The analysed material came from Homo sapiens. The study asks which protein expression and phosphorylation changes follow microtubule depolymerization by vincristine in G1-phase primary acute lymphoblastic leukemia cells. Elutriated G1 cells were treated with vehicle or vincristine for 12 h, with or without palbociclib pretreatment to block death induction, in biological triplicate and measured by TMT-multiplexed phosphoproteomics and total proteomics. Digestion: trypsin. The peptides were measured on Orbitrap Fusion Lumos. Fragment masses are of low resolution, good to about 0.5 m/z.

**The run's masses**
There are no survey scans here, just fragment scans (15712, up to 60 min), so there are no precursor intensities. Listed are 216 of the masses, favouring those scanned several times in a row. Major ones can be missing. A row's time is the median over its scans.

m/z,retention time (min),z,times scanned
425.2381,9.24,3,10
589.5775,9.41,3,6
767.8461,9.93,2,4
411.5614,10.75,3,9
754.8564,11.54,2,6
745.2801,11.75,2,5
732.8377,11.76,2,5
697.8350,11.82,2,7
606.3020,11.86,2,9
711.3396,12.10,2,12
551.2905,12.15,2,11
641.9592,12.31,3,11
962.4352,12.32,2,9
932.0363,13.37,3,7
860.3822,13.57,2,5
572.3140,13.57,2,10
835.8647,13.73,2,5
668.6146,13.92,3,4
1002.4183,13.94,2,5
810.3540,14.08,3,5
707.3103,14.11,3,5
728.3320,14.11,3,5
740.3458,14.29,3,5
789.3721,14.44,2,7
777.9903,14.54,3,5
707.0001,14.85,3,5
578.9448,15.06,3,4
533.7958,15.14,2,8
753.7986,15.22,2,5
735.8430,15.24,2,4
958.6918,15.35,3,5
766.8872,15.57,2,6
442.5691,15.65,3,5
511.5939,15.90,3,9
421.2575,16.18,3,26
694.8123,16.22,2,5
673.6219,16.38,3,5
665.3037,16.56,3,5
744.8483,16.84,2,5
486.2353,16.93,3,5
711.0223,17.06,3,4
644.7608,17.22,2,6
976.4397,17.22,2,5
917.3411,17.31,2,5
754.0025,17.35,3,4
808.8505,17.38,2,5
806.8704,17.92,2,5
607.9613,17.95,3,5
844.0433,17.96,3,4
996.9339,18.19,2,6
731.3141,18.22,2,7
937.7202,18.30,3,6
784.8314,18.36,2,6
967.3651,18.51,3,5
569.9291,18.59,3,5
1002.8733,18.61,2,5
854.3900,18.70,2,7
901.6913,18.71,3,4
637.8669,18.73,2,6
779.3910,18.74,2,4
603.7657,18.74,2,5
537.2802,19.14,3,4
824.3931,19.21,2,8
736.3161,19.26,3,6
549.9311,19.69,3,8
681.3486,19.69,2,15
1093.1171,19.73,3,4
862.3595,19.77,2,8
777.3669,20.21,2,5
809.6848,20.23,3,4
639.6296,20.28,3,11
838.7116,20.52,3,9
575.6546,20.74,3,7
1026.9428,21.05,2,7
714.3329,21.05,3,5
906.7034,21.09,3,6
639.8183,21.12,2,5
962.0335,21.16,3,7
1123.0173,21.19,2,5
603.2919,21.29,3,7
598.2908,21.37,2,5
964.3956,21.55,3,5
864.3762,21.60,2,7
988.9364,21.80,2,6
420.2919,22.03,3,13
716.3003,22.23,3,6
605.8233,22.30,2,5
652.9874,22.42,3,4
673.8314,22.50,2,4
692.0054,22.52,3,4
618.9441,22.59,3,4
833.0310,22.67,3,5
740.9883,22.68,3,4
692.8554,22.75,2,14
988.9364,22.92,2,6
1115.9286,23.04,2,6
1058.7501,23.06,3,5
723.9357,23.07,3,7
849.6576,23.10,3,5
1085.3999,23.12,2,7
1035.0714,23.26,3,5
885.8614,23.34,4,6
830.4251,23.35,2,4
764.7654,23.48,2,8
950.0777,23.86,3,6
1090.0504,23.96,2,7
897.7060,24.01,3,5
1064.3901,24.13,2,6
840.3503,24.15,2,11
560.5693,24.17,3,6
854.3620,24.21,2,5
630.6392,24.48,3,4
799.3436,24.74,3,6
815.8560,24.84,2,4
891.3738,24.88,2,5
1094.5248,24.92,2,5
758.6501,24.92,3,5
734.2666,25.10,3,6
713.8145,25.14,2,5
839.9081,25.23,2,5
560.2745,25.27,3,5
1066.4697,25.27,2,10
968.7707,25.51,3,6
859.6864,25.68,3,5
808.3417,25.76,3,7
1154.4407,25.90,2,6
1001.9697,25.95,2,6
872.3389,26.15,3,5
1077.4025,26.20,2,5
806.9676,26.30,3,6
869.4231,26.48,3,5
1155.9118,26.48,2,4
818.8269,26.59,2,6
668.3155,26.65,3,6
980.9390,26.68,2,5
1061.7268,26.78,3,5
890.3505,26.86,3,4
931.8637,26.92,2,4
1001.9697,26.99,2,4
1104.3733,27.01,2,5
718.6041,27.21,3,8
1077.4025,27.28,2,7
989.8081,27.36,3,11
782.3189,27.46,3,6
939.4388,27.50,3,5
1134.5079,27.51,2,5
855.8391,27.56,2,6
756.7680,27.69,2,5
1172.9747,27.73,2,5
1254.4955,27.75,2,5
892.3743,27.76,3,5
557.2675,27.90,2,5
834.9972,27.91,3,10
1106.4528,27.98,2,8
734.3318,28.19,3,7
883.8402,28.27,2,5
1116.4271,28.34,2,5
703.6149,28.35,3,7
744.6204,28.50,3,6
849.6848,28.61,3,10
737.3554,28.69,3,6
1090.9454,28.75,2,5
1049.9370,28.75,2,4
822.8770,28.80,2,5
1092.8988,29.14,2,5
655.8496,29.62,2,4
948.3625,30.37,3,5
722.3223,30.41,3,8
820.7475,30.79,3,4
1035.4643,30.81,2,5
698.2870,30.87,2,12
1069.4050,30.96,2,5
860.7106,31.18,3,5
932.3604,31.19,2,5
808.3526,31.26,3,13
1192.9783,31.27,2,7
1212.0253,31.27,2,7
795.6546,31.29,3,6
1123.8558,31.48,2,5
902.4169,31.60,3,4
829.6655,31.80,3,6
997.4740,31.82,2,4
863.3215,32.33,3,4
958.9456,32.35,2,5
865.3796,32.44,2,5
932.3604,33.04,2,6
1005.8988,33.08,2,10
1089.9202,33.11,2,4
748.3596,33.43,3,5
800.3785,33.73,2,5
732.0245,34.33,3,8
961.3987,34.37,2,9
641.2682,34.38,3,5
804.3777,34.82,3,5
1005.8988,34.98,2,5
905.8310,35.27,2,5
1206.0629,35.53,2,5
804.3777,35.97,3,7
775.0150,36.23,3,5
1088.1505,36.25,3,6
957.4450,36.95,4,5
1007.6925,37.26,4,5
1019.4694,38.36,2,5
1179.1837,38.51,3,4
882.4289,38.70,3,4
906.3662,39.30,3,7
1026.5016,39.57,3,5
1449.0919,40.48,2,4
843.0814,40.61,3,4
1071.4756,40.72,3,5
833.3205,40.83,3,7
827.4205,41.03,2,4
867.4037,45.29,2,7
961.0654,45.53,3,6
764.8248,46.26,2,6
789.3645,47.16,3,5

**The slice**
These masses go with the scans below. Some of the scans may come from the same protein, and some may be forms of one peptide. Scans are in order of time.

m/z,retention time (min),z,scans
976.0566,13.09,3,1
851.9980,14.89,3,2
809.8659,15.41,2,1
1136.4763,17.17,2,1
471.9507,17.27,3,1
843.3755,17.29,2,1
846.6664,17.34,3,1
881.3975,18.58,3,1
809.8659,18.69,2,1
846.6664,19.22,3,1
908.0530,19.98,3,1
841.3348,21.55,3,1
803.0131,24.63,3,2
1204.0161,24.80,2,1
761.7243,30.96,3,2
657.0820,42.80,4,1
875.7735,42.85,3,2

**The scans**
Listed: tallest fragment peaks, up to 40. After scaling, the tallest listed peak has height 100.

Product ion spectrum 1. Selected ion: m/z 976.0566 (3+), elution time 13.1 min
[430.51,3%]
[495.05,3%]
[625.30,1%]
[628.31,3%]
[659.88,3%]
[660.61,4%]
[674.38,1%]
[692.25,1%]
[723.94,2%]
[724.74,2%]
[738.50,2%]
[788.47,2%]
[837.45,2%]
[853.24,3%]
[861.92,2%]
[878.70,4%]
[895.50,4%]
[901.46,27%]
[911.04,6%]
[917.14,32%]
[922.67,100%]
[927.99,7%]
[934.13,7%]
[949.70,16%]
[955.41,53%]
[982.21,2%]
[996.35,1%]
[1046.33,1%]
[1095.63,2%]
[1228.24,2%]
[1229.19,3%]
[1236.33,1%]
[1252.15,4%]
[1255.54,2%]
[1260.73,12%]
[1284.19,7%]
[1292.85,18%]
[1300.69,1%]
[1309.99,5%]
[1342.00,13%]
Possible peptides: {"[TMT6plex]-ESRQEEM[Oxidation]NS[Phospho]QQEEEEM[Oxidation]ETDAR": "strong, 85%", "another sequence or form": "very weak, 15%"}
Source protein: Splicing factor 3B subunit 2 (SF3B2, Q13435)
Peak assignments:
[430.51,3%] <b5++>
[495.05,3%] <b6++>
[625.30,1%] <n/a>
[628.31,3%] <n/a>
[659.88,3%] <b9-H3PO4++>
[660.61,4%] <n/a>
[674.38,1%] <n/a>
[692.25,1%] <n/a>
[723.94,2%] <n/a>
[724.74,2%] <n/a>
[738.50,2%] <n/a>
[788.47,2%] <n/a>
[837.45,2%] <n/a>
[853.24,3%] <n/a>
[861.92,2%] <n/a>
[878.70,4%] <n/a>
[895.50,4%] <n/a>
[901.46,27%] <b12++>
[911.04,6%] <n/a>
[917.14,32%] <b13-H3PO4++>
[922.67,100%] <n/a>
[927.99,7%] <n/a>
[934.13,7%] <n/a>
[949.70,16%] <n/a>
[955.41,53%] <n/a>
[982.21,2%] <n/a>
[996.35,1%] <n/a>
[1046.33,1%] <n/a>
[1095.63,2%] <n/a>
[1228.24,2%] <n/a>
[1229.19,3%] <n/a>
[1236.33,1%] <n/a>
[1252.15,4%] <n/a>
[1255.54,2%] <n/a>
[1260.73,12%] <n/a>
[1284.19,7%] <n/a>
[1292.85,18%] <n/a>
[1300.69,1%] <n/a>
[1309.99,5%] <n/a>
[1342.00,13%] <n/a>

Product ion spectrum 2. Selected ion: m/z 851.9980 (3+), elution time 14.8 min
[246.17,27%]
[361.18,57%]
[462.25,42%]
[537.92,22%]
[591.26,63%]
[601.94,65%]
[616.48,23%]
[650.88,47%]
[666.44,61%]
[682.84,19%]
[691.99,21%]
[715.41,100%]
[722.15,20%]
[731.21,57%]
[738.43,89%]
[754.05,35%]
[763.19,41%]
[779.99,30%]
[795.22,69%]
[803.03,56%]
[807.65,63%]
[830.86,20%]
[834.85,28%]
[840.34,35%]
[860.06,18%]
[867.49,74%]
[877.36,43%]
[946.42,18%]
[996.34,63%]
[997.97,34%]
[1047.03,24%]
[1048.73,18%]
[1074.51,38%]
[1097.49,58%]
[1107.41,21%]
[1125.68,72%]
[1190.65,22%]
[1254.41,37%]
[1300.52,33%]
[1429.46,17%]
Possible peptides: {"[TMT6plex]-QEEM[Oxidation]NS[Phospho]QQEEEEM[Oxidation]ETDAR": "very strong, 99%"}
Source protein: Splicing factor 3B subunit 2 (SF3B2, Q13435)
Peak assignments:
[246.17,27%] <y2>
[361.18,57%] <y3>
[462.25,42%] <y4>
[537.92,22%] <b7-H3PO4++>
[591.26,63%] <y5>
[601.94,65%] <n/a>
[616.48,23%] <b3>
[650.88,47%] <n/a>
[666.44,61%] <b9-H3PO4++>
[682.84,19%] <y11-H2O++>
[691.99,21%] <y11++>
[715.41,100%] <b9++>
[722.15,20%] <n/a>
[731.21,57%] <n/a>
[738.43,89%] <y6>
[754.05,35%] <n/a>
[763.19,41%] <b4>
[779.99,30%] <b10++>
[795.22,69%] <b11-H3PO4++>
[803.03,56%] <n/a>
[807.65,63%] <n/a>
[830.86,20%] <n/a>
[834.85,28%] <n/a>
[840.34,35%] <n/a>
[860.06,18%] <b12-H3PO4++>
[867.49,74%] <y7>
[877.36,43%] <b5>
[946.42,18%] <b6-H3PO4>
[996.34,63%] <y8>
[997.97,34%] <b14-H3PO4++>
[1047.03,24%] <b14++>
[1048.73,18%] <b15-H3PO4++>
[1074.51,38%] <b7-H3PO4>
[1097.49,58%] <b15++>
[1107.41,21%] <y9-H2O>
[1125.68,72%] <y9>
[1190.65,22%] <b17++>
[1254.41,37%] <y10>
[1300.52,33%] <b8>
[1429.46,17%] <b9>

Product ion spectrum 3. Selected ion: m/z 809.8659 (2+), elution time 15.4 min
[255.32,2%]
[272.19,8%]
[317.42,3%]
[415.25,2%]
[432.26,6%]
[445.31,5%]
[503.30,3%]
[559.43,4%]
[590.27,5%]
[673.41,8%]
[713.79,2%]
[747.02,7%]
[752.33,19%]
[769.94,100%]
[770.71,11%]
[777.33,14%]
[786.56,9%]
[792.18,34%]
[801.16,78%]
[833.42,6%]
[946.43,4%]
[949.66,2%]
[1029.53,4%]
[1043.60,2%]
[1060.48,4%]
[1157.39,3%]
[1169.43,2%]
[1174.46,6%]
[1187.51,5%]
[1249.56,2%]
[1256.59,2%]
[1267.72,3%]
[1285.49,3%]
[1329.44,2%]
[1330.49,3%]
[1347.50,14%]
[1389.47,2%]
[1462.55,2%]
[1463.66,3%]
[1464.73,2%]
Possible peptides: {"[TMT6plex]-SQNNIY[Phospho]SAC[Carbamidomethyl]PR": "very strong, 99%"}
Source protein: Immunoglobulin mu Fc receptor (FCMR, O60667)
Peak assignments:
[255.32,2%] <y2-NH3>
[272.19,8%] <y2>
[317.42,3%] <b1>
[415.25,2%] <y3-NH3>
[432.26,6%] <y3>
[445.31,5%] <b2>
[503.30,3%] <y4>
[559.43,4%] <b3>
[590.27,5%] <y5>
[673.41,8%] <b4>
[713.79,2%] <n/a>
[747.02,7%] <n/a>
[752.33,19%] <n/a>
[769.94,100%] <n/a>
[770.71,11%] <n/a>
[777.33,14%] <n/a>
[786.56,9%] <b5>
[792.18,34%] <n/a>
[801.16,78%] <p-H2O++>
[833.42,6%] <y6>
[946.43,4%] <y7>
[949.66,2%] <n/a>
[1029.53,4%] <b6>
[1043.60,2%] <n/a>
[1060.48,4%] <y8>
[1157.39,3%] <n/a>
[1169.43,2%] <b8-H2O>
[1174.46,6%] <y9>
[1187.51,5%] <b8>
[1249.56,2%] <n/a>
[1256.59,2%] <n/a>
[1267.72,3%] <n/a>
[1285.49,3%] <y10-NH3>
[1329.44,2%] <n/a>
[1330.49,3%] <b9-NH3>
[1347.50,14%] <b9>
[1389.47,2%] <n/a>
[1462.55,2%] <n/a>
[1463.66,3%] <n/a>
[1464.73,2%] <n/a>

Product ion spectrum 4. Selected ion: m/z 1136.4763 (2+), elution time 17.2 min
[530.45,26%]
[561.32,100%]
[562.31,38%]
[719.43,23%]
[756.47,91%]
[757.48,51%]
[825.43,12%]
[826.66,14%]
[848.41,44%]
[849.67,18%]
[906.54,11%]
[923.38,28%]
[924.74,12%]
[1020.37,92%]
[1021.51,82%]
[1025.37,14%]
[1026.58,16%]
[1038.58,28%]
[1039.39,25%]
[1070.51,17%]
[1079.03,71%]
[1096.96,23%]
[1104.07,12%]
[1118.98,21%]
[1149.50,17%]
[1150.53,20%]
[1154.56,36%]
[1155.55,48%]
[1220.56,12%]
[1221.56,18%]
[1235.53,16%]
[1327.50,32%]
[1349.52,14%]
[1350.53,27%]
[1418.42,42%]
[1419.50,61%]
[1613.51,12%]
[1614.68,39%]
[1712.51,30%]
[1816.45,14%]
Possible peptides: {"[TMT6plex]-ESDSAEGDEAES[Phospho]PEQQVR": "very strong, 99%"}
Source protein: DENN domain-containing protein 1A (DENND1A, Q8TEH3)
Peak assignments:
[530.45,26%] <y4>
[561.32,100%] <b3>
[562.31,38%] <b3 iso1>
[719.43,23%] <b5>
[756.47,91%] <y6>
[757.48,51%] <y6 iso1>
[825.43,12%] <y7-H3PO4>
[826.66,14%] <n/a>
[848.41,44%] <b6>
[849.67,18%] <n/a>
[906.54,11%] <n/a>
[923.38,28%] <y7>
[924.74,12%] <n/a>
[1020.37,92%] <b8>
[1021.51,82%] <n/a>
[1025.37,14%] <n/a>
[1026.58,16%] <n/a>
[1038.58,28%] <n/a>
[1039.39,25%] <n/a>
[1070.51,17%] <n/a>
[1079.03,71%] <n/a>
[1096.96,23%] <n/a>
[1104.07,12%] <n/a>
[1118.98,21%] <n/a>
[1149.50,17%] <b9>
[1150.53,20%] <n/a>
[1154.56,36%] <y10-H3PO4>
[1155.55,48%] <n/a>
[1220.56,12%] <b10>
[1221.56,18%] <n/a>
[1235.53,16%] <y10-NH3>
[1327.50,32%] <n/a>
[1349.52,14%] <b11>
[1350.53,27%] <y11-NH3>
[1418.42,42%] <n/a>
[1419.50,61%] <n/a>
[1613.51,12%] <b13>
[1614.68,39%] <n/a>
[1712.51,30%] <n/a>
[1816.45,14%] <n/a>

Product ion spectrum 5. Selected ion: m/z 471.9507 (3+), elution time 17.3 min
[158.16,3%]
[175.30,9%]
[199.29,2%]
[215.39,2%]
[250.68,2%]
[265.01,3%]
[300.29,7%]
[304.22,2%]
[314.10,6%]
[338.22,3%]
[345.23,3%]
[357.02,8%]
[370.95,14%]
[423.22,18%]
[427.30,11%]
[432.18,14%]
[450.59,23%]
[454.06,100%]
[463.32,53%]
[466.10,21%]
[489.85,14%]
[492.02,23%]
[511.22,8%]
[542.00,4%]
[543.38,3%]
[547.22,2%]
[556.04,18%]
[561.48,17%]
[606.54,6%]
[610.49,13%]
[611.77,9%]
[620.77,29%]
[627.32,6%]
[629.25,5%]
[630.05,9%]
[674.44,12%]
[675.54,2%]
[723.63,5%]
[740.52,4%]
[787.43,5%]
Possible peptides: {"[TMT6plex]-RAAVLLEQER": "very strong, 99%"}
Source protein: Splicing factor 3B subunit 2 (SF3B2, Q13435)
Peak assignments:
[158.16,3%] <y1-NH3>
[175.30,9%] <y1>
[199.29,2%] <n/a>
[215.39,2%] <n/a>
[250.68,2%] <n/a>
[265.01,3%] <n/a>
[300.29,7%] <n/a>
[304.22,2%] <y2>
[314.10,6%] <n/a>
[338.22,3%] <n/a>
[345.23,3%] <n/a>
[357.02,8%] <n/a>
[370.95,14%] <b5++>
[423.22,18%] <n/a>
[427.30,11%] <b6++>
[432.18,14%] <y3>
[450.59,23%] <n/a>
[454.06,100%] <n/a>
[463.32,53%] <n/a>
[466.10,21%] <p-H2O+++>
[489.85,14%] <n/a>
[492.02,23%] <b7++>
[511.22,8%] <n/a>
[542.00,4%] <n/a>
[543.38,3%] <y4-H2O>
[547.22,2%] <n/a>
[556.04,18%] <b8++>
[561.48,17%] <y4>
[606.54,6%] <n/a>
[610.49,13%] <b4-NH3>
[611.77,9%] <n/a>
[620.77,29%] <b9++>
[627.32,6%] <b4>
[629.25,5%] <n/a>
[630.05,9%] <n/a>
[674.44,12%] <y5>
[675.54,2%] <y5 iso1>
[723.63,5%] <n/a>
[740.52,4%] <b5>
[787.43,5%] <y6>

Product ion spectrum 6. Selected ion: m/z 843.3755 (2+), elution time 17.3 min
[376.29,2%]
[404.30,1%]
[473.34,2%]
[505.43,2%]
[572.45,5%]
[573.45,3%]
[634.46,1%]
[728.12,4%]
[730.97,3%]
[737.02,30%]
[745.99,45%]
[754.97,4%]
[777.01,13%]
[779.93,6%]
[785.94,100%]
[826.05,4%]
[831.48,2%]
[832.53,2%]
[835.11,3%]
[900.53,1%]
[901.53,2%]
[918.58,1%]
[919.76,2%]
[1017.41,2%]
Possible peptides: {"[TMT6plex]-SSS[Phospho]VSS[Phospho]QEEK[TMT6plex]": "weak, 40%", "[TMT6plex]-SSS[Phospho]VS[Phospho]SQEEK[TMT6plex]": "very weak, 25%", "[TMT6plex]-S[Phospho]SSVSS[Phospho]QEEK[TMT6plex]": "very weak, 10%", "[TMT6plex]-SS[Phospho]SVSS[Phospho]QEEK[TMT6plex]": "very weak, 5%", "another sequence or form": "very weak, 20%"}
Positional isomers that this scan does not fully resolve.
Source protein: Tuberin (TSC2, P49815), if the peptide is right
Peak assignments, taking the likeliest candidate:
[376.29,2%] <n/a>
[404.30,1%] <b2>
[473.34,2%] <b3-H3PO4>
[505.43,2%] <y2>
[572.45,5%] <b4-H3PO4>
[573.45,3%] <n/a>
[634.46,1%] <y3>
[728.12,4%] <n/a>
[730.97,3%] <n/a>
[737.02,30%] <n/a>
[745.99,45%] <n/a>
[754.97,4%] <n/a>
[777.01,13%] <n/a>
[779.93,6%] <n/a>
[785.94,100%] <n/a>
[826.05,4%] <n/a>
[831.48,2%] <y5-H3PO4>
[832.53,2%] <n/a>
[835.11,3%] <n/a>
[900.53,1%] <n/a>
[901.53,2%] <n/a>
[918.58,1%] <y6-H3PO4>
[919.76,2%] <n/a>
[1017.41,2%] <y7-H3PO4>

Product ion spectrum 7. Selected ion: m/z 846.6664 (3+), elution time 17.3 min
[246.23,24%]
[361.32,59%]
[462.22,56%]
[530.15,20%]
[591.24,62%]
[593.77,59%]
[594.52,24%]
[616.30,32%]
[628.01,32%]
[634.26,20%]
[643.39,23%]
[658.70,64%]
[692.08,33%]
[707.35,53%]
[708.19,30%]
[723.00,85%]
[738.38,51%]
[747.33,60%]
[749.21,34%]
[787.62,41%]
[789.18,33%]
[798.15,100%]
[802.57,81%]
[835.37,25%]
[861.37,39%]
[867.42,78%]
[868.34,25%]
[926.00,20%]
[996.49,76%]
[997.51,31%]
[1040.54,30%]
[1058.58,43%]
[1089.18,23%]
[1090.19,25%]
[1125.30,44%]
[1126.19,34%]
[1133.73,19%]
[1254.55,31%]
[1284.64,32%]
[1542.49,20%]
Relative to scan 2, this peptide measures about 15.99 Da lighter. The peaks in common include scan 2's y4, y5, y6, y7, y8, y9, y10 and y11++. Moved by the same mass, divided by the ion's charge: that scan's b4 to 747.33, b5 to 861.37, b8 to 1284.64, b9++ to 707.35, b15++ to 1089.18.
Possible peptides: {"[TMT6plex]-QEEMNS[Phospho]QQEEEEM[Oxidation]ETDAR": "very strong, 99%"}
Source protein: Splicing factor 3B subunit 2 (SF3B2, Q13435)
Peak assignments:
[246.23,24%] <y2>
[361.32,59%] <y3>
[462.22,56%] <y4>
[530.15,20%] <b7-H3PO4++>
[591.24,62%] <y5>
[593.77,59%] <n/a>
[594.52,24%] <n/a>
[616.30,32%] <b3>
[628.01,32%] <y10++>
[634.26,20%] <n/a>
[643.39,23%] <n/a>
[658.70,64%] <b9-H3PO4++>
[692.08,33%] <y11++>
[707.35,53%] <b9++>
[708.19,30%] <n/a>
[723.00,85%] <b10-H3PO4++>
[738.38,51%] <y6>
[747.33,60%] <b4>
[749.21,34%] <n/a>
[787.62,41%] <b11-H3PO4++>
[789.18,33%] <n/a>
[798.15,100%] <n/a>
[802.57,81%] <n/a>
[835.37,25%] <n/a>
[861.37,39%] <b5>
[867.42,78%] <y7>
[868.34,25%] <y7 iso1>
[926.00,20%] <n/a>
[996.49,76%] <y8>
[997.51,31%] <y8 iso1>
[1040.54,30%] <b15-H3PO4++>
[1058.58,43%] <b7-H3PO4>
[1089.18,23%] <b15++>
[1090.19,25%] <n/a>
[1125.30,44%] <y9>
[1126.19,34%] <y9 iso1>
[1133.73,19%] <b17-H3PO4++>
[1254.55,31%] <y10>
[1284.64,32%] <b8>
[1542.49,20%] <b10>

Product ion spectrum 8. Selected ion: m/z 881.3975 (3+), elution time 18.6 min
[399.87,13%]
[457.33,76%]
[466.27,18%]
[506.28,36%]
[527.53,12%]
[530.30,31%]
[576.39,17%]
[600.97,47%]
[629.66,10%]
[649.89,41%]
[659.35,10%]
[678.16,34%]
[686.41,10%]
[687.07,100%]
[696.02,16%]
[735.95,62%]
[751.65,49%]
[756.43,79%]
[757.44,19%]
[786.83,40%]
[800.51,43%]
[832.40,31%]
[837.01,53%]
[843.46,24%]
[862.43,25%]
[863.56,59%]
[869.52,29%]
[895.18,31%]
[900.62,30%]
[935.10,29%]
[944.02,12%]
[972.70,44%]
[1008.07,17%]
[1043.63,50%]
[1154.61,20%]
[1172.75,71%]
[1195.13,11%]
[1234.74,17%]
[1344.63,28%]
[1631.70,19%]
Possible peptides: {"[TMT6plex]-TLRES[Phospho]DSAEGDEAESPEQQVR": "moderate, 80%", "[TMT6plex]-T[Phospho]LRESDSAEGDEAESPEQQVR": "very weak, 20%"}
Positional isomers that this scan does not fully resolve.
Source protein: DENN domain-containing protein 1A (DENND1A, Q8TEH3)
Peak assignments, taking the likeliest candidate:
[399.87,13%] <b5-H3PO4++>
[457.33,76%] <b6-H3PO4++>
[466.27,18%] <n/a>
[506.28,36%] <b6++>
[527.53,12%] <n/a>
[530.30,31%] <y4>
[576.39,17%] <b8-H2O++>
[600.97,47%] <b9-H3PO4++>
[629.66,10%] <n/a>
[649.89,41%] <b9++>
[659.35,10%] <y5>
[678.16,34%] <b10++>
[686.41,10%] <n/a>
[687.07,100%] <b11-H3PO4++>
[696.02,16%] <n/a>
[735.95,62%] <b11++>
[751.65,49%] <b12-H3PO4++>
[756.43,79%] <y6>
[757.44,19%] <y6 iso1>
[786.83,40%] <b13-H3PO4++>
[800.51,43%] <b12++>
[832.40,31%] <n/a>
[837.01,53%] <n/a>
[843.46,24%] <y7>
[862.43,25%] <n/a>
[863.56,59%] <n/a>
[869.52,29%] <n/a>
[895.18,31%] <b15-H3PO4++>
[900.62,30%] <b14++>
[935.10,29%] <b15-H2O++>
[944.02,12%] <b15++>
[972.70,44%] <y8>
[1008.07,17%] <b17-H3PO4++>
[1043.63,50%] <y9>
[1154.61,20%] <y10-H2O>
[1172.75,71%] <y10>
[1195.13,11%] <n/a>
[1234.74,17%] <b20++>
[1344.63,28%] <y12>
[1631.70,19%] <y15>

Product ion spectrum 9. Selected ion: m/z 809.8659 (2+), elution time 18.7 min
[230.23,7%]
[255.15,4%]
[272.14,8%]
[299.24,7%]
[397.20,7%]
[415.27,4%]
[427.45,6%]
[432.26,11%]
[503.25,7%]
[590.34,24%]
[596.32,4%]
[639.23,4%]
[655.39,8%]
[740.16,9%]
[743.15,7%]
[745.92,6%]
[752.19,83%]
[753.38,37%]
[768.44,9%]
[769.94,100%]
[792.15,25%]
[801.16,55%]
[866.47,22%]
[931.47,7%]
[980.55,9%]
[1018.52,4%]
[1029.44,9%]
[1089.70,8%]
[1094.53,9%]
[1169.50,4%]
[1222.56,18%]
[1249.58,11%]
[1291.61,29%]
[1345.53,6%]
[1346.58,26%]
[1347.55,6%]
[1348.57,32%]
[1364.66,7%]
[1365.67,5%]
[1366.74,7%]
Same precursor as scan 3, but 3 min later. A modification may sit on another residue here, which would move the fragments between the two sites. The peaks in common include scan 3's b6, b9, y2, y3, y4 and y5.
Possible peptides: {"[TMT6plex]-S[Phospho]QNNIYSAC[Carbamidomethyl]PR": "very strong, 99%"}
Source protein: Immunoglobulin mu Fc receptor (FCMR, O60667)
Peak assignments:
[230.23,7%] <n/a>
[255.15,4%] <y2-NH3>
[272.14,8%] <y2>
[299.24,7%] <n/a>
[397.20,7%] <b1>
[415.27,4%] <y3-NH3>
[427.45,6%] <b2-H3PO4>
[432.26,11%] <y3>
[503.25,7%] <y4>
[590.34,24%] <y5>
[596.32,4%] <n/a>
[639.23,4%] <b3>
[655.39,8%] <b4-H3PO4>
[740.16,9%] <n/a>
[743.15,7%] <n/a>
[745.92,6%] <n/a>
[752.19,83%] <n/a>
[753.38,37%] <y6 or b4>
[768.44,9%] <b5-H3PO4>
[769.94,100%] <n/a>
[792.15,25%] <n/a>
[801.16,55%] <p-H2O++>
[866.47,22%] <y7 or b5>
[931.47,7%] <b6-H3PO4>
[980.55,9%] <y8>
[1018.52,4%] <b7-H3PO4>
[1029.44,9%] <b6>
[1089.70,8%] <b8-H3PO4>
[1094.53,9%] <y9>
[1169.50,4%] <b8-H2O>
[1222.56,18%] <y10>
[1249.58,11%] <b9-H3PO4>
[1291.61,29%] <n/a>
[1345.53,6%] <n/a>
[1346.58,26%] <b10-H3PO4>
[1347.55,6%] <b9>
[1348.57,32%] <n/a>
[1364.66,7%] <n/a>
[1365.67,5%] <n/a>
[1366.74,7%] <n/a>

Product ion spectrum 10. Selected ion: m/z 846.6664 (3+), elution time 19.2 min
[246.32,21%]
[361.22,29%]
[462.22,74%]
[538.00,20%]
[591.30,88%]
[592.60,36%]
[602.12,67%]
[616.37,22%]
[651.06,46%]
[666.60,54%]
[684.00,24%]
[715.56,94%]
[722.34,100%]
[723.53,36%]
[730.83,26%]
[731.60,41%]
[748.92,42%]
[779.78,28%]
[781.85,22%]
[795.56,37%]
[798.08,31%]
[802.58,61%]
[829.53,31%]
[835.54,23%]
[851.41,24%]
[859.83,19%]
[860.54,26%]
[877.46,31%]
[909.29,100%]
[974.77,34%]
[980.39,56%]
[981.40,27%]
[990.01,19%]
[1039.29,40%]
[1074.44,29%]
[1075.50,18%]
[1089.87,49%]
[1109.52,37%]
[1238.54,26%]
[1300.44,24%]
Same precursor as scan 7, but 2 min later. A modification may sit on another residue here, which would move the fragments between the two sites. The peaks in common include scan 7's b3, y2, y3, y4 and y5.
Possible peptides: {"[TMT6plex]-QEEM[Oxidation]NS[Phospho]QQEEEEMETDAR": "very strong, 99%"}
Source protein: Splicing factor 3B subunit 2 (SF3B2, Q13435)
Peak assignments:
[246.32,21%] <y2>
[361.22,29%] <y3>
[462.22,74%] <y4>
[538.00,20%] <b7-H3PO4++>
[591.30,88%] <y5>
[592.60,36%] <n/a>
[602.12,67%] <n/a>
[616.37,22%] <b3>
[651.06,46%] <n/a>
[666.60,54%] <b9-H3PO4++>
[684.00,24%] <y11++>
[715.56,94%] <b9++>
[722.34,100%] <y6>
[723.53,36%] <y6 iso1>
[730.83,26%] <b10-H3PO4++>
[731.60,41%] <n/a>
[748.92,42%] <n/a>
[779.78,28%] <b10++>
[781.85,22%] <n/a>
[795.56,37%] <b11-H3PO4++>
[798.08,31%] <n/a>
[802.58,61%] <n/a>
[829.53,31%] <n/a>
[835.54,23%] <b11-H2O++>
[851.41,24%] <y7>
[859.83,19%] <b12-H3PO4++>
[860.54,26%] <n/a>
[877.46,31%] <b5>
[909.29,100%] <b12++>
[974.77,34%] <b13++>
[980.39,56%] <y8>
[981.40,27%] <y8 iso1>
[990.01,19%] <b14-H3PO4++>
[1039.29,40%] <b14++>
[1074.44,29%] <b7-H3PO4>
[1075.50,18%] <b7-H3PO4 iso1>
[1089.87,49%] <b15++>
[1109.52,37%] <y9>
[1238.54,26%] <y10>
[1300.44,24%] <b8>

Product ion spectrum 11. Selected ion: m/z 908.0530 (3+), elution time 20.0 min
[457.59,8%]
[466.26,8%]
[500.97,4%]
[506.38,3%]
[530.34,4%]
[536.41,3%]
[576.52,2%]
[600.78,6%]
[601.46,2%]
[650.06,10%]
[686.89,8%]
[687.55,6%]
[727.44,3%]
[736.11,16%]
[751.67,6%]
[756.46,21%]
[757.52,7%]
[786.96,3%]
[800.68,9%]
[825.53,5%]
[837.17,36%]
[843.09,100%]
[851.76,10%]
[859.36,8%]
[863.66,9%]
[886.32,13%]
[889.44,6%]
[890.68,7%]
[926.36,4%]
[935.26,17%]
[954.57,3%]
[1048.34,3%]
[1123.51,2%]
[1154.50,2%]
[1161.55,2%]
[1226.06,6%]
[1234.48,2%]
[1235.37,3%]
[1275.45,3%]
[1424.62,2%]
Possible peptides: {"[TMT6plex]-T[Phospho]LRESDSAEGDEAES[Phospho]PEQQVR": "weak, 55%", "[TMT6plex]-TLRESDS[Phospho]AEGDEAES[Phospho]PEQQVR": "very weak, 25%", "[TMT6plex]-TLRES[Phospho]DSAEGDEAES[Phospho]PEQQVR": "very weak, 20%"}
Positional isomers that this scan does not fully resolve.
Source protein: DENN domain-containing protein 1A (DENND1A, Q8TEH3)
Peak assignments, taking the likeliest candidate:
[457.59,8%] <b6-H3PO4++>
[466.26,8%] <n/a>
[500.97,4%] <b7-H3PO4++>
[506.38,3%] <n/a>
[530.34,4%] <y4>
[536.41,3%] <b8-H3PO4++>
[576.52,2%] <n/a>
[600.78,6%] <b9-H3PO4++>
[601.46,2%] <n/a>
[650.06,10%] <b9++>
[686.89,8%] <b11-H3PO4++>
[687.55,6%] <n/a>
[727.44,3%] <n/a>
[736.11,16%] <b11++>
[751.67,6%] <b12-H3PO4++>
[756.46,21%] <y6>
[757.52,7%] <y6 iso1>
[786.96,3%] <b13-H3PO4++>
[800.68,9%] <b12++>
[825.53,5%] <y7-H3PO4>
[837.17,36%] <n/a>
[843.09,100%] <n/a>
[851.76,10%] <b14-H3PO4++>
[859.36,8%] <n/a>
[863.66,9%] <n/a>
[886.32,13%] <n/a>
[889.44,6%] <n/a>
[890.68,7%] <n/a>
[926.36,4%] <n/a>
[935.26,17%] <b15-H3PO4++>
[954.57,3%] <y8-H3PO4>
[1048.34,3%] <b17-H3PO4++>
[1123.51,2%] <y9>
[1154.50,2%] <y10-H3PO4>
[1161.55,2%] <n/a>
[1226.06,6%] <n/a>
[1234.48,2%] <y10-H2O>
[1235.37,3%] <n/a>
[1275.45,3%] <n/a>
[1424.62,2%] <y12>

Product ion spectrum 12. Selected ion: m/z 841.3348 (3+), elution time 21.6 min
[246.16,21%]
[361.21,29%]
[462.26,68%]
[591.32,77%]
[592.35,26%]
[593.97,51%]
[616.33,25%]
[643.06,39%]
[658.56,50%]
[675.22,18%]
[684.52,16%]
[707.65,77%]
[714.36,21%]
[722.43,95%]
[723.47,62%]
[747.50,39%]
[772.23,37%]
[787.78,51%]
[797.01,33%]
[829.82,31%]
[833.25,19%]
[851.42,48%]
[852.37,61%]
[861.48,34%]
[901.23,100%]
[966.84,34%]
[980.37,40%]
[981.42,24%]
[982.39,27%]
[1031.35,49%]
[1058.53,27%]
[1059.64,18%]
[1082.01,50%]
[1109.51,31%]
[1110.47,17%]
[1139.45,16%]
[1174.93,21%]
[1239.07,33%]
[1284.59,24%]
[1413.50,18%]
Relative to scan 7, the neutral mass is about 15.99 Da lighter. Recurring here: that scan's b4, b5, b8, b9++, y2, y3, y4 and y5. Shifted by that mass: that scan's y6 to 722.43, y7 to 851.42, y8 to 980.37, y9 to 1109.51.
Possible peptides: {"[TMT6plex]-QEEMNS[Phospho]QQEEEEMETDAR": "very strong, 99%"}
Source protein: Splicing factor 3B subunit 2 (SF3B2, Q13435)
Peak assignments:
[246.16,21%] <y2>
[361.21,29%] <y3>
[462.26,68%] <y4>
[591.32,77%] <y5>
[592.35,26%] <y5 iso1>
[593.97,51%] <n/a>
[616.33,25%] <b3>
[643.06,39%] <n/a>
[658.56,50%] <b9-H3PO4++>
[675.22,18%] <n/a>
[684.52,16%] <n/a>
[707.65,77%] <b9++>
[714.36,21%] <n/a>
[722.43,95%] <y6>
[723.47,62%] <n/a>
[747.50,39%] <b4>
[772.23,37%] <b10++>
[787.78,51%] <n/a>
[797.01,33%] <n/a>
[829.82,31%] <n/a>
[833.25,19%] <n/a>
[851.42,48%] <y7>
[852.37,61%] <n/a>
[861.48,34%] <b5>
[901.23,100%] <b12++>
[966.84,34%] <b13++>
[980.37,40%] <y8>
[981.42,24%] <y8 iso1>
[982.39,27%] <b14-H3PO4++>
[1031.35,49%] <b14++>
[1058.53,27%] <b7-H3PO4>
[1059.64,18%] <b7-H3PO4 iso1>
[1082.01,50%] <n/a>
[1109.51,31%] <y9>
[1110.47,17%] <y9 iso1>
[1139.45,16%] <n/a>
[1174.93,21%] <b17++>
[1239.07,33%] <n/a>
[1284.59,24%] <b8>
[1413.50,18%] <b9>

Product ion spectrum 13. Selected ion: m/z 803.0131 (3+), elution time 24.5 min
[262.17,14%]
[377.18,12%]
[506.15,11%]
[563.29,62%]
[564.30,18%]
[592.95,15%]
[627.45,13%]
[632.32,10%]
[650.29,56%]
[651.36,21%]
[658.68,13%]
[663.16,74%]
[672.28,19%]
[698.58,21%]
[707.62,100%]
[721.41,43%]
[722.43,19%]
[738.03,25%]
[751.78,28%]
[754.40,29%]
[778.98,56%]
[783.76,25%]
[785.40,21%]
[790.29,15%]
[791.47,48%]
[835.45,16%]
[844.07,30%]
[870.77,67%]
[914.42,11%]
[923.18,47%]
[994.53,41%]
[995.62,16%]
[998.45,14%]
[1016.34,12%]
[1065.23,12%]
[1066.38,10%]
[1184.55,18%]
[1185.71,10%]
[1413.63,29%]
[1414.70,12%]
Possible peptides: {"[TMT6plex]-S[Phospho]QSGTLDGESAAWSASGEDSR": "weak, 45%", "[TMT6plex]-SQS[Phospho]GTLDGESAAWSASGEDSR": "weak, 40%", "[TMT6plex]-SQSGT[Phospho]LDGESAAWSASGEDSR": "very weak, 15%"}
Positional isomers that this scan does not fully resolve.
Source protein: Tuberin (TSC2, P49815)
Peak assignments, taking the likeliest candidate:
[262.17,14%] <y2>
[377.18,12%] <y3>
[506.15,11%] <y4>
[563.29,62%] <y5>
[564.30,18%] <y5 iso1>
[592.95,15%] <b9++>
[627.45,13%] <b10-H2O++>
[632.32,10%] <y6-H2O>
[650.29,56%] <y6>
[651.36,21%] <n/a>
[658.68,13%] <b12-H3PO4++>
[663.16,74%] <b11-H2O++>
[672.28,19%] <b11++ or b5-H3PO4>
[698.58,21%] <b12-H2O++>
[707.62,100%] <b12++>
[721.41,43%] <y7>
[722.43,19%] <y7 iso1>
[738.03,25%] <n/a>
[751.78,28%] <b13-H3PO4++>
[754.40,29%] <n/a>
[778.98,56%] <n/a>
[783.76,25%] <n/a>
[785.40,21%] <b6-H3PO4>
[790.29,15%] <y8-H2O>
[791.47,48%] <b13-H2O++>
[835.45,16%] <n/a>
[844.07,30%] <b14++>
[870.77,67%] <n/a>
[914.42,11%] <n/a>
[923.18,47%] <b16++>
[994.53,41%] <y9>
[995.62,16%] <y9 iso1>
[998.45,14%] <b7>
[1016.34,12%] <b18++>
[1065.23,12%] <n/a>
[1066.38,10%] <n/a>
[1184.55,18%] <b9>
[1185.71,10%] <b9 iso1>
[1413.63,29%] <b12>
[1414.70,12%] <b12 iso1>

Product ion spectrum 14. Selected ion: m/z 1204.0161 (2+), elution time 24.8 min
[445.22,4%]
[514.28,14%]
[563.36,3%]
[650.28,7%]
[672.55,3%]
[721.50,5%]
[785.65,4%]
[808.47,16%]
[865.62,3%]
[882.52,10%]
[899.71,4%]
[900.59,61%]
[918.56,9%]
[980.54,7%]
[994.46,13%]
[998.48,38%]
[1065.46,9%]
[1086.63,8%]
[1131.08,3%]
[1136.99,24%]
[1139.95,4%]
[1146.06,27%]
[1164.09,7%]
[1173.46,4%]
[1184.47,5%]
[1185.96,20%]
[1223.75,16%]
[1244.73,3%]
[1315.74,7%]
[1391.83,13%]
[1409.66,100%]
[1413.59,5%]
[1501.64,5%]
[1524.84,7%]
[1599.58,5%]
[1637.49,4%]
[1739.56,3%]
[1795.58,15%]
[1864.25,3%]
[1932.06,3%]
Possible peptides: {"[TMT6plex]-SQS[Phospho]GTLDGESAAWSASGEDSR": "strong, 85%", "[TMT6plex]-S[Phospho]QSGTLDGESAAWSASGEDSR": "very weak, 10%"}
Positional isomers that this scan does not fully resolve.
Source protein: Tuberin (TSC2, P49815)
Peak assignments, taking the likeliest candidate:
[445.22,4%] <b2>
[514.28,14%] <b3-H3PO4>
[563.36,3%] <y5>
[650.28,7%] <y6>
[672.55,3%] <b5-H3PO4>
[721.50,5%] <y7>
[785.65,4%] <b6-H3PO4>
[808.47,16%] <y8>
[865.62,3%] <b6-H2O>
[882.52,10%] <n/a>
[899.71,4%] <n/a>
[900.59,61%] <b7-H3PO4>
[918.56,9%] <n/a>
[980.54,7%] <b7-H2O>
[994.46,13%] <y9>
[998.48,38%] <b7>
[1065.46,9%] <y10>
[1086.63,8%] <b9-H3PO4>
[1131.08,3%] <n/a>
[1136.99,24%] <n/a>
[1139.95,4%] <n/a>
[1146.06,27%] <n/a>
[1164.09,7%] <n/a>
[1173.46,4%] <b10-H3PO4>
[1184.47,5%] <b9>
[1185.96,20%] <n/a>
[1223.75,16%] <y12>
[1244.73,3%] <b11-H3PO4>
[1315.74,7%] <b12-H3PO4>
[1391.83,13%] <n/a>
[1409.66,100%] <y14>
[1413.59,5%] <b12>
[1501.64,5%] <b13-H3PO4>
[1524.84,7%] <y15>
[1599.58,5%] <b13>
[1637.49,4%] <n/a>
[1739.56,3%] <n/a>
[1795.58,15%] <y18>
[1864.25,3%] <n/a>
[1932.06,3%] <n/a>

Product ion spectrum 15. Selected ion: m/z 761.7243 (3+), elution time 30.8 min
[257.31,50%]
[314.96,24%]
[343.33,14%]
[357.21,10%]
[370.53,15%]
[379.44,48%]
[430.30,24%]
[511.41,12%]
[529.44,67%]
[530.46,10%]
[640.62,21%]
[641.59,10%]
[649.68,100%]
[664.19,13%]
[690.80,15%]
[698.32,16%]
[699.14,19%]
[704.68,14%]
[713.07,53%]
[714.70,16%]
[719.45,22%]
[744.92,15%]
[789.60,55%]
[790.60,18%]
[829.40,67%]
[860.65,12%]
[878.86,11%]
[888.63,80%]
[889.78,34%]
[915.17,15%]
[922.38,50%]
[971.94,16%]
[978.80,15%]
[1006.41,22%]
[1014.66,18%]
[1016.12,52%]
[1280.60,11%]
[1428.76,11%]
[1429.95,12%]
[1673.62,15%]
Possible peptides: {"[TMT6plex]-LSVPYVPQVTDEDRLS[Phospho]R": "very strong, 98%"}
Source protein: Protein EFR3 homolog A (EFR3A, Q14156)
Peak assignments:
[257.31,50%] <y4-H3PO4++>
[314.96,24%] <y5-H3PO4++>
[343.33,14%] <b1>
[357.21,10%] <y3-H3PO4>
[370.53,15%] <n/a>
[379.44,48%] <y6-H3PO4++>
[430.30,24%] <b2>
[511.41,12%] <b3-H2O>
[529.44,67%] <b3>
[530.46,10%] <b3 iso1>
[640.62,21%] <n/a>
[641.59,10%] <n/a>
[649.68,100%] <y10++ or y11-H3PO4++>
[664.19,13%] <n/a>
[690.80,15%] <n/a>
[698.32,16%] <y11++>
[699.14,19%] <n/a>
[704.68,14%] <n/a>
[713.07,53%] <n/a>
[714.70,16%] <n/a>
[719.45,22%] <n/a>
[744.92,15%] <n/a>
[789.60,55%] <b5>
[790.60,18%] <b5 iso1>
[829.40,67%] <y13++>
[860.65,12%] <a6>
[878.86,11%] <y15-H3PO4++>
[888.63,80%] <b6>
[889.78,34%] <b6 iso1>
[915.17,15%] <b14++>
[922.38,50%] <y16-H3PO4++>
[971.94,16%] <b15++>
[978.80,15%] <n/a>
[1006.41,22%] <b16-H3PO4++>
[1014.66,18%] <n/a>
[1016.12,52%] <n/a>
[1280.60,11%] <y10-H2O>
[1428.76,11%] <b11>
[1429.95,12%] <n/a>
[1673.62,15%] <n/a>

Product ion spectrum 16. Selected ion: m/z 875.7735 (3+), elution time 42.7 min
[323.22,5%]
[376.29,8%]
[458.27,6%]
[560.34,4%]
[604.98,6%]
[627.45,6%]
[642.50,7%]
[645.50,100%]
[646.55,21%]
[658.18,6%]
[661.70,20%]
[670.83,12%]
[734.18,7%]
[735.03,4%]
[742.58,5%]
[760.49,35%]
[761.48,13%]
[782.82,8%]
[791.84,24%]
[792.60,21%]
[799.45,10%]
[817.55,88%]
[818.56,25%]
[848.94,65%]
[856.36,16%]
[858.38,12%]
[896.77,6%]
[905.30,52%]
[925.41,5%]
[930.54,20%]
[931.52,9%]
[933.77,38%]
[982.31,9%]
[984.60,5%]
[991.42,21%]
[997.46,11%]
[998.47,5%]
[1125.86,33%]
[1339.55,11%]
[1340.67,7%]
Possible peptides: {"[TMT6plex]-SSSS[Phospho]PELQTLQDILGDPGDK[TMT6plex]": "weak, 45%", "[TMT6plex]-SS[Phospho]SSPELQTLQDILGDPGDK[TMT6plex]": "very weak, 20%", "[TMT6plex]-SSS[Phospho]SPELQTLQDILGDPGDK[TMT6plex]": "very weak, 15%", "[TMT6plex]-S[Phospho]SSSPELQTLQDILGDPGDK[TMT6plex]": "very weak, 10%"}
Positional isomers that this scan does not fully resolve.
Source protein: Tuberin (TSC2, P49815)
Peak assignments, taking the likeliest candidate:
[323.22,5%] <y4++>
[376.29,8%] <y1>
[458.27,6%] <n/a>
[560.34,4%] <b4-H3PO4>
[604.98,6%] <n/a>
[627.45,6%] <y4-H2O>
[642.50,7%] <n/a>
[645.50,100%] <y4>
[646.55,21%] <y4 iso1>
[658.18,6%] <b4>
[661.70,20%] <b10-H2O++>
[670.83,12%] <n/a>
[734.18,7%] <n/a>
[735.03,4%] <n/a>
[742.58,5%] <n/a>
[760.49,35%] <y5>
[761.48,13%] <y5 iso1>
[782.82,8%] <b12-H2O++>
[791.84,24%] <b12++>
[792.60,21%] <n/a>
[799.45,10%] <b13-H3PO4++ or y6-H2O>
[817.55,88%] <y6>
[818.56,25%] <y6 iso1>
[848.94,65%] <n/a>
[856.36,16%] <b14-H3PO4++ or a6>
[858.38,12%] <n/a>
[896.77,6%] <n/a>
[905.30,52%] <b14++>
[925.41,5%] <n/a>
[930.54,20%] <y7>
[931.52,9%] <y7 iso1>
[933.77,38%] <b15++>
[982.31,9%] <b16-H2O++>
[984.60,5%] <y16++>
[991.42,21%] <b16++>
[997.46,11%] <b7>
[998.47,5%] <b7 iso1>
[1125.86,33%] <b19++>
[1339.55,11%] <b10>
[1340.67,7%] <b10 iso1>

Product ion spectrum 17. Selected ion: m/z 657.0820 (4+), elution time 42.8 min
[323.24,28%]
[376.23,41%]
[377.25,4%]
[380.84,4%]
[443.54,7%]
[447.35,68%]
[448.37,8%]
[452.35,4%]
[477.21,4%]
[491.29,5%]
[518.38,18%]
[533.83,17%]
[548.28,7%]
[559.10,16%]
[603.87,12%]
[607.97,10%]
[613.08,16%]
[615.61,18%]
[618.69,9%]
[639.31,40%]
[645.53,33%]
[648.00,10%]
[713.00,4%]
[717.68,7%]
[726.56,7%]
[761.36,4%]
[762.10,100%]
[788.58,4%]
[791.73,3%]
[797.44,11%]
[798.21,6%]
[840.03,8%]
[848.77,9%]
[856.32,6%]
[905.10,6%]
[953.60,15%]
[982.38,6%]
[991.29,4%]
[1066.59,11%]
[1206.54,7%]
Possible peptides: {"[TMT6plex]-SSSS[Phospho]PELQTLQDILGDPGDK[TMT6plex]": "weak, 55%", "[TMT6plex]-SSS[Phospho]SPELQTLQDILGDPGDK[TMT6plex]": "very weak, 10%", "[TMT6plex]-SS[Phospho]SSPELQTLQDILGDPGDK[TMT6plex]": "very weak, 10%", "[TMT6plex]-SSSSPELQT[Phospho]LQDILGDPGDK[TMT6plex]": "very weak, 10%", "another sequence or form": "very weak, 15%"}
Positional isomers that this scan does not fully resolve.
Source protein: Tuberin (TSC2, P49815)
Peak assignments, taking the likeliest candidate:
[323.24,28%] <y4++>
[376.23,41%] <y1>
[377.25,4%] <y1 iso1>
[380.84,4%] <y5++>
[443.54,7%] <n/a>
[447.35,68%] <n/a>
[448.37,8%] <n/a>
[452.35,4%] <n/a>
[477.21,4%] <n/a>
[491.29,5%] <n/a>
[518.38,18%] <n/a>
[533.83,17%] <n/a>
[548.28,7%] <y3>
[559.10,16%] <n/a>
[603.87,12%] <n/a>
[607.97,10%] <n/a>
[613.08,16%] <n/a>
[615.61,18%] <n/a>
[618.69,9%] <n/a>
[639.31,40%] <n/a>
[645.53,33%] <y4>
[648.00,10%] <n/a>
[713.00,4%] <n/a>
[717.68,7%] <n/a>
[726.56,7%] <n/a>
[761.36,4%] <n/a>
[762.10,100%] <n/a>
[788.58,4%] <n/a>
[791.73,3%] <n/a>
[797.44,11%] <n/a>
[798.21,6%] <n/a>
[840.03,8%] <n/a>
[848.77,9%] <b13++>
[856.32,6%] <n/a>
[905.10,6%] <b14++>
[953.60,15%] <n/a>
[982.38,6%] <n/a>
[991.29,4%] <n/a>
[1066.59,11%] <n/a>
[1206.54,7%] <n/a>

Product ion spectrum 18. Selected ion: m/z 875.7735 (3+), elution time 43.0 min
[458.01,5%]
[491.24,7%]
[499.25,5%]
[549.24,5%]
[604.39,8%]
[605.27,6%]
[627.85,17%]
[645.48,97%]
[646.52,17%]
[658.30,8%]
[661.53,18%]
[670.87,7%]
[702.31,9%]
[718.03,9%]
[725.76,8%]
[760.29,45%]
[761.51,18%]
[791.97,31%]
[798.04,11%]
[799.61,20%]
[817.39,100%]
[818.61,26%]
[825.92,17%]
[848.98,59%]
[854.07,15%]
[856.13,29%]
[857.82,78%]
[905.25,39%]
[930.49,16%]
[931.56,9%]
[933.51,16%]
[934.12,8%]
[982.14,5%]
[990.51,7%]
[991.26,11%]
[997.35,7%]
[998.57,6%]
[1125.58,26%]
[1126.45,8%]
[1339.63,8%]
Possible peptides: {"[TMT6plex]-SSSS[Phospho]PELQTLQDILGDPGDK[TMT6plex]": "weak, 50%", "[TMT6plex]-SS[Phospho]SSPELQTLQDILGDPGDK[TMT6plex]": "very weak, 15%", "[TMT6plex]-SSS[Phospho]SPELQTLQDILGDPGDK[TMT6plex]": "very weak, 15%", "[TMT6plex]-S[Phospho]SSSPELQTLQDILGDPGDK[TMT6plex]": "very weak, 10%"}
Positional isomers that this scan does not fully resolve.
Source protein: Tuberin (TSC2, P49815)
Peak assignments, taking the likeliest candidate:
[458.01,5%] <n/a>
[491.24,7%] <n/a>
[499.25,5%] <b7++>
[549.24,5%] <n/a>
[604.39,8%] <n/a>
[605.27,6%] <n/a>
[627.85,17%] <n/a>
[645.48,97%] <y4>
[646.52,17%] <y4 iso1>
[658.30,8%] <b4>
[661.53,18%] <b10-H2O++>
[670.87,7%] <n/a>
[702.31,9%] <n/a>
[718.03,9%] <n/a>
[725.76,8%] <n/a>
[760.29,45%] <y5>
[761.51,18%] <n/a>
[791.97,31%] <b12++>
[798.04,11%] <n/a>
[799.61,20%] <b13-H3PO4++>
[817.39,100%] <y6>
[818.61,26%] <n/a>
[825.92,17%] <n/a>
[848.98,59%] <n/a>
[854.07,15%] <n/a>
[856.13,29%] <b14-H3PO4++>
[857.82,78%] <n/a>
[905.25,39%] <b14++>
[930.49,16%] <y7>
[931.56,9%] <y7 iso1>
[933.51,16%] <b15++>
[934.12,8%] <n/a>
[982.14,5%] <b16-H2O++>
[990.51,7%] <b17-H3PO4++>
[991.26,11%] <b16++>
[997.35,7%] <b7>
[998.57,6%] <n/a>
[1125.58,26%] <b8 or b19++>
[1126.45,8%] <n/a>
[1339.63,8%] <b10>

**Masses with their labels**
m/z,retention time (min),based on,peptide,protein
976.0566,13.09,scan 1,[TMT6plex]-ESRQEEM[Oxidation]NS[Phospho]QQEEEEM[Oxidation]ETDAR,SF3B2
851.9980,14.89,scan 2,[TMT6plex]-QEEM[Oxidation]NS[Phospho]QQEEEEM[Oxidation]ETDAR,SF3B2
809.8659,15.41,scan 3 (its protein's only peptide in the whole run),[TMT6plex]-SQNNIY[Phospho]SAC[Carbamidomethyl]PR,FCMR (rests on one peptide)
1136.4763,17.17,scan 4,[TMT6plex]-ESDSAEGDEAES[Phospho]PEQQVR,DENND1A
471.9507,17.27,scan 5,[TMT6plex]-RAAVLLEQER,SF3B2
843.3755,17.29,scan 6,[TMT6plex]-SSS[Phospho]VSS[Phospho]QEEK[TMT6plex] (only a guess),"TSC2, if the peptide is right"
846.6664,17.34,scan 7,[TMT6plex]-QEEMNS[Phospho]QQEEEEM[Oxidation]ETDAR,SF3B2
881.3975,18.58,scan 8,[TMT6plex]-TLRES[Phospho]DSAEGDEAESPEQQVR (site uncertain),DENND1A
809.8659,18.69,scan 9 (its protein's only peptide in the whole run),[TMT6plex]-S[Phospho]QNNIYSAC[Carbamidomethyl]PR,FCMR (rests on one peptide)
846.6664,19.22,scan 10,[TMT6plex]-QEEM[Oxidation]NS[Phospho]QQEEEEMETDAR,SF3B2
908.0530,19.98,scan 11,[TMT6plex]-T[Phospho]LRESDSAEGDEAES[Phospho]PEQQVR (site uncertain),DENND1A
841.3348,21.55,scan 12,[TMT6plex]-QEEMNS[Phospho]QQEEEEMETDAR,SF3B2
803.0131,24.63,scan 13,[TMT6plex]-S[Phospho]QSGTLDGESAAWSASGEDSR (site uncertain),TSC2
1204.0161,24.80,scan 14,[TMT6plex]-SQS[Phospho]GTLDGESAAWSASGEDSR (site uncertain),TSC2
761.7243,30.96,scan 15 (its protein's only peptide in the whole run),[TMT6plex]-LSVPYVPQVTDEDRLS[Phospho]R,EFR3A (rests on one peptide)
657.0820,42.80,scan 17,[TMT6plex]-SSSS[Phospho]PELQTLQDILGDPGDK[TMT6plex] (site uncertain),TSC2
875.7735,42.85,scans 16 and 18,[TMT6plex]-SSSS[Phospho]PELQTLQDILGDPGDK[TMT6plex] (site uncertain),TSC2

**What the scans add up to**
- Scans 1, 2, 5, 7, 10 and 12: 3 peptides of Splicing factor 3B subunit 2 (SF3B2, Q13435). These scans cover residues 183-192 and 281-301 of its 895 residues.
- Scans 4, 8 and 11: 2 peptides of DENN domain-containing protein 1A (DENND1A, Q8TEH3). These scans cover residues 532-552 of its 1009 residues.
- Scans 13, 14, 16, 17 and 18: 2 peptides of Tuberin (TSC2, P49815). These scans cover residues 1385-1404 and 1418-1438 of its 1807 residues. Scan 6 may belong here too.